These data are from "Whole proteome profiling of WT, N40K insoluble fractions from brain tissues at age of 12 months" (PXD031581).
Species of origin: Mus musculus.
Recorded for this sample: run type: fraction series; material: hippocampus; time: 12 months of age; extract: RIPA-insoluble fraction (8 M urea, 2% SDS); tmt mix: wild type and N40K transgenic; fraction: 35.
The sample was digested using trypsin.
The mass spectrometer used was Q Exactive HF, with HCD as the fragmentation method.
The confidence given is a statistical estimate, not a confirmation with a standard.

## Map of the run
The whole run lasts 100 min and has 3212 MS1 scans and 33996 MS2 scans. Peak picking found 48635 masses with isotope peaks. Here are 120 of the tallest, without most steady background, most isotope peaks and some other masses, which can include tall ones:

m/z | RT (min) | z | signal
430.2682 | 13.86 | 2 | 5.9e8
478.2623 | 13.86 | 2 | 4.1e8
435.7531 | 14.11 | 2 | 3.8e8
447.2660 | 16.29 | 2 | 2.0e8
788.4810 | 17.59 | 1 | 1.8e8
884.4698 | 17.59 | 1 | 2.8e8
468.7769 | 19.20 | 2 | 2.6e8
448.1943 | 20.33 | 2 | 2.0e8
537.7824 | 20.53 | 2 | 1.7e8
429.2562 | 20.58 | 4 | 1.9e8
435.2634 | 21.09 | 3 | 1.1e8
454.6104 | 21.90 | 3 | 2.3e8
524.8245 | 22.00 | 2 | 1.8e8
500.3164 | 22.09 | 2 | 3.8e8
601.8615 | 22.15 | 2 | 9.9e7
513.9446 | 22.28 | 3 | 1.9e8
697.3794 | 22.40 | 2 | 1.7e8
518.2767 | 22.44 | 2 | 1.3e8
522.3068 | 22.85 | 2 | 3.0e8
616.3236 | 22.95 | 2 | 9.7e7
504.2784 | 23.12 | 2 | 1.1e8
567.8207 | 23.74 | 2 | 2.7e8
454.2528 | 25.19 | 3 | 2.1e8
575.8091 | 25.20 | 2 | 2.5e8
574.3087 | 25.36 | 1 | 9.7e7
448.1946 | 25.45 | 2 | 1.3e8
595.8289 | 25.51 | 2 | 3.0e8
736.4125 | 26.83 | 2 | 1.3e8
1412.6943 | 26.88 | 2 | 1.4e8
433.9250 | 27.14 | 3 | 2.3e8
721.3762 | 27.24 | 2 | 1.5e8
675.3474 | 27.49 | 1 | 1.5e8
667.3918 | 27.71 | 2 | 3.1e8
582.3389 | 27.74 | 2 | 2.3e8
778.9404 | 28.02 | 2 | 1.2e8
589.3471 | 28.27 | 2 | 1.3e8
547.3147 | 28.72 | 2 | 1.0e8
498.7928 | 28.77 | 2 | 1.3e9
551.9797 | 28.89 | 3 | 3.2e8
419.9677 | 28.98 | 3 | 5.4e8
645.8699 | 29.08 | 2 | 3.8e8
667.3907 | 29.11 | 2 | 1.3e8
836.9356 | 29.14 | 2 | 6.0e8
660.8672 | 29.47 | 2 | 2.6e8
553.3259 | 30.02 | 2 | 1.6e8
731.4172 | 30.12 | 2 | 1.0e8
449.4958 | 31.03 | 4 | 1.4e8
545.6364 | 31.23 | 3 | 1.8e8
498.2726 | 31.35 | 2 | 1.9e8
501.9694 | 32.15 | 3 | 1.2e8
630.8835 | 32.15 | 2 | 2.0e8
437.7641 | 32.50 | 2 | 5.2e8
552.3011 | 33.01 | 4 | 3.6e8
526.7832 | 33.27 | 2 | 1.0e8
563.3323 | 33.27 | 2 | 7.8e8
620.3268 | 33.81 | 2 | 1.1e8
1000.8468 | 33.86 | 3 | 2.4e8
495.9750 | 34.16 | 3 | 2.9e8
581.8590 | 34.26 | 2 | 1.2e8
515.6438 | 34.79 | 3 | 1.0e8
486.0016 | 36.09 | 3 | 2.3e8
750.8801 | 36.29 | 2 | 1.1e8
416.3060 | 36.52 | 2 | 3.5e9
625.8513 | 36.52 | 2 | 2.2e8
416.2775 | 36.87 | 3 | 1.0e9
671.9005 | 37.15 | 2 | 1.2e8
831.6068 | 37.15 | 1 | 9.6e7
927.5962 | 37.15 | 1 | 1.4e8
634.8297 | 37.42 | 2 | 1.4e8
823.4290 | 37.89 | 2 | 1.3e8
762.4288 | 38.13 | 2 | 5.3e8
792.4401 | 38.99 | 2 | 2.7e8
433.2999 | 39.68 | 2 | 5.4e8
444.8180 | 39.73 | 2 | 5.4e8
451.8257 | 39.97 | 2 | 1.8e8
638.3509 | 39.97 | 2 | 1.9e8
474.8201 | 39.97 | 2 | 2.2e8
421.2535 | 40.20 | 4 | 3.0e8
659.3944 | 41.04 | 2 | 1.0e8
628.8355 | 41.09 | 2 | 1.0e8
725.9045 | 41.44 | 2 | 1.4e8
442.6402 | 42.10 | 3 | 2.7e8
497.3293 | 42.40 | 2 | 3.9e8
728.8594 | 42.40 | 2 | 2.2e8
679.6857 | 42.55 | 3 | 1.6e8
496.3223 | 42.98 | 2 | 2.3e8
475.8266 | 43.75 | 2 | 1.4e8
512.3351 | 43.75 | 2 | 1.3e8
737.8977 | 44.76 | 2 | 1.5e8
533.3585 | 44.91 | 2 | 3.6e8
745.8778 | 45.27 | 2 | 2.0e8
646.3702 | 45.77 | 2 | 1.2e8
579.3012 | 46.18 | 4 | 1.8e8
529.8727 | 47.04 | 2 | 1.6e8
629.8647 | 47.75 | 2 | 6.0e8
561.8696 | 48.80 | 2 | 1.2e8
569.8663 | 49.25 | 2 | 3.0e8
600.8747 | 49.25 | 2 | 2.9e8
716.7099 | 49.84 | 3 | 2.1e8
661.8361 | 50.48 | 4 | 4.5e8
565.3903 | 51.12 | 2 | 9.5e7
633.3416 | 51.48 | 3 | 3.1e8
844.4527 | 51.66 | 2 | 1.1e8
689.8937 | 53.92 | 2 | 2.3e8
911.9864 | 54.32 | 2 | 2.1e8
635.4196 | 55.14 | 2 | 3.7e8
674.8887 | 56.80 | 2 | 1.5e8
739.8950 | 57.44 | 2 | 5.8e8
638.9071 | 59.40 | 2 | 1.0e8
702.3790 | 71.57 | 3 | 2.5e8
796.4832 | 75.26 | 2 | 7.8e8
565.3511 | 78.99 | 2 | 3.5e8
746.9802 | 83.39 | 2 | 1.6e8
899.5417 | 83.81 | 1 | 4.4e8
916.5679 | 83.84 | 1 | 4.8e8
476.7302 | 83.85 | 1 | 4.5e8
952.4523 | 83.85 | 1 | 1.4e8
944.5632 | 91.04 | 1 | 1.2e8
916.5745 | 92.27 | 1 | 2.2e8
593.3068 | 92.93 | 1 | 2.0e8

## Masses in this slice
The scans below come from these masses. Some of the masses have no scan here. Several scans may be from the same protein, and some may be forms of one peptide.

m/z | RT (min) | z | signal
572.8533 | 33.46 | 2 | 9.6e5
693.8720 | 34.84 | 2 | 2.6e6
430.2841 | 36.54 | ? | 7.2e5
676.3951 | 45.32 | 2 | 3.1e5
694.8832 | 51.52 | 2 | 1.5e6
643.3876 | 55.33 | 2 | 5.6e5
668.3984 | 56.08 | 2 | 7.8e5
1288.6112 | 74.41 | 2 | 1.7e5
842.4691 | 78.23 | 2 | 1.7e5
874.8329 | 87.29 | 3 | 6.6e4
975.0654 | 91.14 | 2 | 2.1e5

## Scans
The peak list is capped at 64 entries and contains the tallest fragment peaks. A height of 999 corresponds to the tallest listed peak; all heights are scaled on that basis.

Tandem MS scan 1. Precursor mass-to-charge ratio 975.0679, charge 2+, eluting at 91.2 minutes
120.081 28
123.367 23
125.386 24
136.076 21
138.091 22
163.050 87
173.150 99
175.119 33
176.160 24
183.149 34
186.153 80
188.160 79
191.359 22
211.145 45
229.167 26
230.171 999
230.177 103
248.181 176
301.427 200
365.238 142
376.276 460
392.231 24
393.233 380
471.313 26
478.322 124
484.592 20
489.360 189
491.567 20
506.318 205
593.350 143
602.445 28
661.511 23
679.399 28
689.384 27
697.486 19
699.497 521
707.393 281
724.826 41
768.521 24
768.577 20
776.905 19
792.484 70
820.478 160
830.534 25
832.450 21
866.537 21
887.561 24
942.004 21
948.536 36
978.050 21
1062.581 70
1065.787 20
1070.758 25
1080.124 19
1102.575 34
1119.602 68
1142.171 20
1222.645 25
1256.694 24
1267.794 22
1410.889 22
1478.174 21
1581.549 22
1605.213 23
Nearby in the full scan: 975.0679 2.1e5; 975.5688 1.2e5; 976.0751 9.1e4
Peaks accounted for:
| m/z | ion |
|---|---|
| 376.28 | y1 +K[TMT6plex] |
| 489.36 | y2 +L |
| 602.45 | y3 +L |
| 699.50 | y4 +P |
| 830.53 | y5 +M |
| 887.56 | y6 +G |
| 393.23 | b1 +[TMT6plex]-Y |
| 506.32 | b2 +L |
| 593.35 | b3 +S |
| 707.39 | b4 +N |
| 820.48 | b5 +L |
| 948.54 | b6 +Q |
| 1062.58 | b7 +N |
| 1119.60 | b8 +G |
| 689.38 | b4-H2O |
| 1102.58 | b8-NH3 |
| 365.24 | a1 |
| 478.32 | a2 |
| 679.40 | a4 |
| 792.48 | a5 |
| 183.15 | int. PL-CO |
| 211.15 | int. PL |
| 136.08 | imm. Y |
| 230.17 | tag ion |
Best match: [TMT6plex]-YLSNLQNGMPLLK[TMT6plex]
Conf.: 99%
Competing matches: none found
Protein: Lipopolysaccharide-responsive and beige-like anchor protein (Lrba, Q9ESE1)

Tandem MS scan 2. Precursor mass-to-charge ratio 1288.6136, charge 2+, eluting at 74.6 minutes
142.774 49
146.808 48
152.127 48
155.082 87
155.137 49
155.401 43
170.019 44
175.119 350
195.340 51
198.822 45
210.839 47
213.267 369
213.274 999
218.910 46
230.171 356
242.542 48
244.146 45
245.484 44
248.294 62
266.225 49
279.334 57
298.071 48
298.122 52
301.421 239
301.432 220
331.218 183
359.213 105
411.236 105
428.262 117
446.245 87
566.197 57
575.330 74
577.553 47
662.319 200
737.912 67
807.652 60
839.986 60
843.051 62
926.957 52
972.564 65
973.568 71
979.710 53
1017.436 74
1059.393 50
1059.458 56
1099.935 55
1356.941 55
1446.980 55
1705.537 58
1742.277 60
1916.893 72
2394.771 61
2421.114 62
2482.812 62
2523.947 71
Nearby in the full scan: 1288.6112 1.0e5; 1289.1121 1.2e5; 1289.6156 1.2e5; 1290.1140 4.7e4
Peaks accounted for:
| m/z | ion |
|---|---|
| 175.12 | y1 +R |
| 428.26 | y4 +PGV |
| 575.33 | y5 +F |
| 972.56 | y9 |
| 359.21 | b1 +[TMT6plex]-E |
| 446.25 | b2 +S |
| 662.32 | b4 +TD |
| 411.24 | y4-NH3 |
| 331.22 | a1 |
| 230.17 | tag ion |
| 973.57 | y9 13C |
Best match: [TMT6plex]-ESTDGSMNSYSSEGNLIFPGVR
Conf.: 90%
Competing matches: none found
Protein: Regulating synaptic membrane exocytosis protein 2 (Rims2, Q9EQZ7)

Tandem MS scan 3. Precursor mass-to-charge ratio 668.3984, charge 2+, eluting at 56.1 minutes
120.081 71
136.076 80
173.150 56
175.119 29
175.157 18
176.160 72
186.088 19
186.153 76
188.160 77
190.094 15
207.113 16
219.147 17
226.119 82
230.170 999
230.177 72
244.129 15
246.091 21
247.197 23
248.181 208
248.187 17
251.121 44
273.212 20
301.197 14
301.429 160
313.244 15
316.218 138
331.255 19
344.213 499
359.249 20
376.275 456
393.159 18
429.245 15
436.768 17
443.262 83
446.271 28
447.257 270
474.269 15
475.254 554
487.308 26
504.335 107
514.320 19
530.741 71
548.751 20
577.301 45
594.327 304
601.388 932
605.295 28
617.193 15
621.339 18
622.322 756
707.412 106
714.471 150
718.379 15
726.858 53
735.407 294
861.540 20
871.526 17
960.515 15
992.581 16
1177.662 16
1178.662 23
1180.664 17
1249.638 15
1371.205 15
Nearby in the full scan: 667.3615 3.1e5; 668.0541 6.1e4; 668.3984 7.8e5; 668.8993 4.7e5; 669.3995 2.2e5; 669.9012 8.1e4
Peaks accounted for:
| m/z | ion |
|---|---|
| 376.28 | y1 +K[TMT6plex] |
| 504.34 | y2 +Q |
| 601.39 | y3 +P |
| 714.47 | y4 +L |
| 861.54 | y5 +F |
| 992.58 | y6 +M |
| 344.21 | b1 +[TMT6plex]-N |
| 475.25 | b2 +M |
| 622.32 | b3 +F |
| 735.41 | b4 +L |
| 960.52 | b6 +PQ |
| 359.25 | y1-NH3 |
| 487.31 | y2-NH3 |
| 605.30 | b3-NH3 |
| 718.38 | b4-NH3 |
| 316.22 | a1 |
| 447.26 | a2 |
| 594.33 | a3 |
| 707.41 | a4 |
| 226.12 | int. PQ |
| 120.08 | imm. F |
| 230.17 | tag ion |
Best match: [TMT6plex]-NMFLPQK[TMT6plex]
Conf.: 99%
Competing matches: none found
Protein: Cullin-5 (Cul5, Q9D5V5)

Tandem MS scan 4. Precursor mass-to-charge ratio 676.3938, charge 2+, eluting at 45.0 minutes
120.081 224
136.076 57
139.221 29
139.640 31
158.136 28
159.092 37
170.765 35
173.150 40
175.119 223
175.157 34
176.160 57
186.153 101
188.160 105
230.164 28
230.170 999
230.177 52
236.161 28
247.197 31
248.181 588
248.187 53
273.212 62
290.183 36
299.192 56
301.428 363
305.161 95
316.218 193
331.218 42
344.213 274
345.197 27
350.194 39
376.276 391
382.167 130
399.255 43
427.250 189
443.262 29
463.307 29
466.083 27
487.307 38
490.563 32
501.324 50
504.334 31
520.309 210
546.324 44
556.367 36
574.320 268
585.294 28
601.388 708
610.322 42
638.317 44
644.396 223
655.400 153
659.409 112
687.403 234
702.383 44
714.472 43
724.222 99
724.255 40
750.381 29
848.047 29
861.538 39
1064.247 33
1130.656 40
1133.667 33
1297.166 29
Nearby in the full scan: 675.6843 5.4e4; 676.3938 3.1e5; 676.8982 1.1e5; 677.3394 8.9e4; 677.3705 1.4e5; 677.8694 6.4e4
Compared with scan 3, this peptide measures about 15.99 Da heavier. The peaks in common include scan 3's b1, y1, y2, y3, y4 and y5. Moved by the same mass: that scan's b3 to 638.32.
Peaks accounted for:
| m/z | ion |
|---|---|
| 376.28 | y1 +K[TMT6plex] |
| 504.33 | y2 +Q |
| 601.39 | y3 +P |
| 714.47 | y4 +L |
| 861.54 | y5 +F |
| 344.21 | b1 +[TMT6plex]-N |
| 638.32 | b3 +M[Oxidation]F |
| 487.31 | y2-NH3 |
| 427.25 | b2-CH4SO |
| 574.32 | b3-CH4SO |
| 687.40 | b4-CH4SO |
| 316.22 | a1 |
| 610.32 | a3 |
| 644.40 | parent-CH4SO++ |
| 120.08 | imm. F |
| 230.17 | tag ion |
Best match: [TMT6plex]-NM[Oxidation]FLPQK[TMT6plex]
Conf.: 99%
Competing matches: none found
Protein: Cullin-5 (Cul5, Q9D5V5)

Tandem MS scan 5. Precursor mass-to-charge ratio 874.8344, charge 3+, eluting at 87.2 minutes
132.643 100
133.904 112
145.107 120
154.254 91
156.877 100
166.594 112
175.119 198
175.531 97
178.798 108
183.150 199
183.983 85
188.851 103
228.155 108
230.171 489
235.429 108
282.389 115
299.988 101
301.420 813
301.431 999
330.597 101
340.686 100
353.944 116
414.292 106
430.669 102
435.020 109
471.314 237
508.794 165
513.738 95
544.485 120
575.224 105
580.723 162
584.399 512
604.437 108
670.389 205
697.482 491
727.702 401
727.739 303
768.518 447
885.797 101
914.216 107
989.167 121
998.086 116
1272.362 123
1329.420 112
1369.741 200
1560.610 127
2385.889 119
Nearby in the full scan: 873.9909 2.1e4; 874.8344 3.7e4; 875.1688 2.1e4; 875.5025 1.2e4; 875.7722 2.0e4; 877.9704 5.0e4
Peaks accounted for: -
Best match: unidentified

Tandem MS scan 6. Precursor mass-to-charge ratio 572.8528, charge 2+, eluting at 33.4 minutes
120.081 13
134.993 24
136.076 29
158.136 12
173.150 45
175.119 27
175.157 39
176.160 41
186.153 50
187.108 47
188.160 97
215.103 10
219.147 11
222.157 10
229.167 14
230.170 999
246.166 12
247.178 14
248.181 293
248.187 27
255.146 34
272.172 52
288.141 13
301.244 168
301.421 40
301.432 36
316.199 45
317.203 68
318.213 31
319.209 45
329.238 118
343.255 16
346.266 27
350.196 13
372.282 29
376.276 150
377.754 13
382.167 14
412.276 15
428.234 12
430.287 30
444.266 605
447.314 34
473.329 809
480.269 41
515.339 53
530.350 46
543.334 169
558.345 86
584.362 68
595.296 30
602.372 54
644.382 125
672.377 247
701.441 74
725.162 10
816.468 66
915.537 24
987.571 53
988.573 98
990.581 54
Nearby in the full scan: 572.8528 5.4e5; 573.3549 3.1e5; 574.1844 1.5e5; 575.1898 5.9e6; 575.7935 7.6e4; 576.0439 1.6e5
Peaks accounted for:
| m/z | ion |
|---|---|
| 175.12 | y1 +R |
| 602.37 | y5 |
| 701.44 | y6 +V |
| 816.47 | y7 +D |
| 329.24 | b1 +[TMT6plex]-V |
| 444.27 | b2 +D |
| 543.33 | b3 +V |
| 584.36 | y5-H2O |
| 301.24 | a1 |
| 515.34 | a3 |
| 230.17 | tag ion |
Best match: [TMT6plex]-VDVIGRTR
Conf.: 35%
Competing matches: none found
Protein: Regulating synaptic membrane exocytosis protein 2 (Rims2, Q9EQZ7), if the peptide is right

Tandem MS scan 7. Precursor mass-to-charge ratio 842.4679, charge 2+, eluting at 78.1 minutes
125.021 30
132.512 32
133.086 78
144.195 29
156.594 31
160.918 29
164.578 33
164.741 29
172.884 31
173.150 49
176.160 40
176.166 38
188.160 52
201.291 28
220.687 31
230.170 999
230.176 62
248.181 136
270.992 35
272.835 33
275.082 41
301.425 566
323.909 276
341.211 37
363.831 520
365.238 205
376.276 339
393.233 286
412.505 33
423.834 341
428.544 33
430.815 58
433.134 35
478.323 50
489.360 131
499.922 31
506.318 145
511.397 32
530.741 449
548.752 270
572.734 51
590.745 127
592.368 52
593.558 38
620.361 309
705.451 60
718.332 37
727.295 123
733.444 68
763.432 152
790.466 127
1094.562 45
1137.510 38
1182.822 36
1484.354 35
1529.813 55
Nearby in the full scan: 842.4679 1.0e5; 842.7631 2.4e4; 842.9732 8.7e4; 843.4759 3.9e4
Peaks accounted for:
| m/z | ion |
|---|---|
| 376.28 | y1 +K[TMT6plex] |
| 489.36 | y2 +L |
| 763.43 | y4 +C[Carbamidomethyl]N |
| 393.23 | b1 +[TMT6plex]-Y |
| 506.32 | b2 +L |
| 620.36 | b3 +N |
| 733.44 | b4 +L |
| 790.47 | b5 +G |
| 365.24 | a1 |
| 478.32 | a2 |
| 592.37 | a3 |
| 705.45 | a4 |
| 230.17 | tag ion |
Best match: [TMT6plex]-YLNLGMC[Carbamidomethyl]NLK[TMT6plex]
Conf.: 80%
Competing matches: [TMT6plex]-YLNLGMC[Carbamidomethyl]NIK[TMT6plex] (15%)
Protein: Leucine-rich repeat-containing protein 4B (Lrrc4b, P0C192) (or a close relative)

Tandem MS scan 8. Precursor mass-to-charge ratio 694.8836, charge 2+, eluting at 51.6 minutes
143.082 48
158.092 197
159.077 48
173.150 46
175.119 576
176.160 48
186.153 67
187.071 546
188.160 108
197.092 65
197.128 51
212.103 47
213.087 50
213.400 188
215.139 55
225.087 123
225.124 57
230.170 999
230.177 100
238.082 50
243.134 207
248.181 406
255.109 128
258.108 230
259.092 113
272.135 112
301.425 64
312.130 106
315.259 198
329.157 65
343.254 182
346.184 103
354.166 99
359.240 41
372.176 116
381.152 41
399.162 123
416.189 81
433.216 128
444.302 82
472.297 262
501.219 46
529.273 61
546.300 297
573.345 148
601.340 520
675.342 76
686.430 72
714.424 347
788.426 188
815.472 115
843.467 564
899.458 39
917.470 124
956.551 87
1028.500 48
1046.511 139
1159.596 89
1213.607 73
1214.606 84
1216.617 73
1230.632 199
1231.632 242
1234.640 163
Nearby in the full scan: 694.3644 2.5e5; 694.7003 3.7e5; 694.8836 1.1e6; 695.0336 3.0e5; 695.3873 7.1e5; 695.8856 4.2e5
Peaks accounted for:
| m/z | ion |
|---|---|
| 175.12 | y1 +R |
| 346.18 | y3 +GN |
| 433.22 | y4 +S |
| 546.30 | y5 +L |
| 675.34 | y6 +E |
| 788.43 | y7 +L |
| 917.47 | y8 +E |
| 1046.51 | y9 +E |
| 343.25 | b1 +[TMT6plex]-L |
| 472.30 | b2 +E |
| 601.34 | b3 +E |
| 714.42 | b4 +L |
| 843.47 | b5 +E |
| 956.55 | b6 +L |
| 158.09 | y1-NH3 |
| 272.14 | y2-NH3 |
| 329.16 | y3-NH3 |
| 416.19 | y4-NH3 |
| 529.27 | y5-NH3 |
| 899.46 | y8-H2O |
| 1028.50 | y9-H2O |
| 315.26 | a1 |
| 444.30 | a2 |
| 573.35 | a3 |
| 686.43 | a4 |
| 815.47 | a5 |
| 215.14 | int. EL-CO |
| 225.12 | int. EL-H2O |
| 243.13 | int. EL |
| 259.09 | int. EE |
| 354.17 | int. EEL-H2O |
| 372.18 | int. EEL |
| 501.22 | int. EELE |
| 230.17 | tag ion |
Best match: [TMT6plex]-LEELELSGNR
Conf.: 99%
Competing matches: none found
Protein: Leucine-rich repeat-containing protein 4B (Lrrc4b, P0C192)

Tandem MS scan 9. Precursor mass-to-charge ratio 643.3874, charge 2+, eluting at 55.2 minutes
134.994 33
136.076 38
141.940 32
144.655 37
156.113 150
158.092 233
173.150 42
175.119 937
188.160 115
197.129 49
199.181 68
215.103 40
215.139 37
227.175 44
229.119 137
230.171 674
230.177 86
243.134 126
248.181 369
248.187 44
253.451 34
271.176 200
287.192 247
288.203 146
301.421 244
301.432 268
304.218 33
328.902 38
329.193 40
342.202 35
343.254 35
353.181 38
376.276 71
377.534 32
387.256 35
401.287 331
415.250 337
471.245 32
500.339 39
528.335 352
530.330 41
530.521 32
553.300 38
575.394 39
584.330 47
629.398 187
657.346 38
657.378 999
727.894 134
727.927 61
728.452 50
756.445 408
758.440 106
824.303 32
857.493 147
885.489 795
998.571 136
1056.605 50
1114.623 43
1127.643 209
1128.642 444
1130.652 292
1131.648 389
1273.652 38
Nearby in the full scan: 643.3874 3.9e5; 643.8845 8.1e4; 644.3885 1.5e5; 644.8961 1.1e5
Peaks accounted for:
| m/z | ion |
|---|---|
| 175.12 | y1 +R |
| 288.20 | y2 +I |
| 401.29 | y3 +I |
| 530.33 | y4 +E |
| 629.40 | y5 +V |
| 758.44 | y6 +E |
| 287.19 | b1 +[TMT6plex]-G |
| 415.25 | b2 +Q |
| 528.34 | b3 +L |
| 657.38 | b4 +E |
| 756.45 | b5 +V |
| 885.49 | b6 +E |
| 998.57 | b7 +I |
| 158.09 | y1-NH3 |
| 271.18 | y2-NH3 |
| 387.26 | a2 |
| 500.34 | a3 |
| 728.45 | a5 |
| 857.49 | a6 |
| 199.18 | int. II-CO |
| 215.14 | int. LE-CO |
| 227.18 | int. II |
| 229.12 | int. EV |
| 243.13 | int. LE |
| 342.20 | int. LEV |
| 471.25 | int. LEVE |
| 230.17 | tag ion |
Best match: [TMT6plex]-GQLEVEIIR
Conf.: 99%
Competing matches: none found
Protein: Regulating synaptic membrane exocytosis protein 2 (Rims2, Q9EQZ7)

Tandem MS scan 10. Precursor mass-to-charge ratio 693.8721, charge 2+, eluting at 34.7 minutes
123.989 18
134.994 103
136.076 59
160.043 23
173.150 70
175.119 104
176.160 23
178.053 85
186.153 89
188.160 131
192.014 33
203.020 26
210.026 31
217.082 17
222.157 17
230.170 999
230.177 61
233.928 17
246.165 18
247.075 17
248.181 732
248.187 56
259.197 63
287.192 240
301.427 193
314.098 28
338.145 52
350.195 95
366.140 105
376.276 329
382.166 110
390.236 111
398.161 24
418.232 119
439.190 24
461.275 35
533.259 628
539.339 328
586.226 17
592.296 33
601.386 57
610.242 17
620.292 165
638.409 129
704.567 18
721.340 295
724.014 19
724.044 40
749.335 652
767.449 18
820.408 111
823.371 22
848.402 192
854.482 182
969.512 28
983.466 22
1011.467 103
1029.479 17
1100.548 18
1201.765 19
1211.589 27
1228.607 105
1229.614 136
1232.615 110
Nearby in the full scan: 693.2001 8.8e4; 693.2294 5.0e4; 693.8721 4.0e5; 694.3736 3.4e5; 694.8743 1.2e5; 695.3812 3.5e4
Peaks accounted for:
| m/z | ion |
|---|---|
| 376.28 | y1 +K[TMT6plex] |
| 539.34 | y2 +Y |
| 638.41 | y3 +V |
| 767.45 | y4 +E |
| 854.48 | y5 +S |
| 969.51 | y6 +D |
| 1100.55 | y7 +M |
| 287.19 | b1 +[TMT6plex]-G |
| 418.23 | b2 +M |
| 533.26 | b3 +D |
| 620.29 | b4 +S |
| 749.34 | b5 +E |
| 848.40 | b6 +V |
| 1011.47 | b7 +Y |
| 259.20 | a1 |
| 390.24 | a2 |
| 592.30 | a4 |
| 721.34 | a5 |
| 820.41 | a6 |
| 983.47 | a7 |
| 217.08 | int. SE |
| 247.08 | int. MD |
| 136.08 | imm. Y |
| 230.17 | tag ion |
Best match: [TMT6plex]-GMDSEVYK[TMT6plex]
Conf.: 99%
Competing matches: none found
Protein: Potassium/sodium hyperpolarization-activated cyclic nucleotide-gated channel 1 (Hcn1, O88704)

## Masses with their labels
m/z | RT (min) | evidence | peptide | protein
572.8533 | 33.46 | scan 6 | [TMT6plex]-VDVIGRTR (only a guess) | Rims2, if the peptide is right
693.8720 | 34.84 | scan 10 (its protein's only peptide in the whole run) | [TMT6plex]-GMDSEVYK[TMT6plex] | Hcn1 (rests on one peptide)
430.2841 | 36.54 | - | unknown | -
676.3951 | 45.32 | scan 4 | [TMT6plex]-NM[Oxidation]FLPQK[TMT6plex] | Cul5
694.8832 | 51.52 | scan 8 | [TMT6plex]-LEELELSGNR | Lrrc4b
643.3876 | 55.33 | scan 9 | [TMT6plex]-GQLEVEIIR | Rims2
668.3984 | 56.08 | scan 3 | [TMT6plex]-NMFLPQK[TMT6plex] | Cul5
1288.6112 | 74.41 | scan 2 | [TMT6plex]-ESTDGSMNSYSSEGNLIFPGVR | Rims2
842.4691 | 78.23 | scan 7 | [TMT6plex]-YLNLGMC[Carbamidomethyl]NLK[TMT6plex] (I or L uncertain) | Lrrc4b (or a close relative)
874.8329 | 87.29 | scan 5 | unknown | -
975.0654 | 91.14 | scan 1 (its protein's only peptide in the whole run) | [TMT6plex]-YLSNLQNGMPLLK[TMT6plex] | Lrba (rests on one peptide)

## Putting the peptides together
- Scans 2 and 9: 2 peptides of Regulating synaptic membrane exocytosis protein 2 (Rims2, Q9EQZ7). These scans cover residues 1326-1347 and 1389-1397 of its 1530 residues. Scan 6 may belong here too.
- Scans 7 and 8: 2 peptides of Leucine-rich repeat-containing protein 4B (Lrrc4b, P0C192). These scans cover residues 213-222 and 233-242 of its 709 residues. 1 of the peptides could also come from a close relative.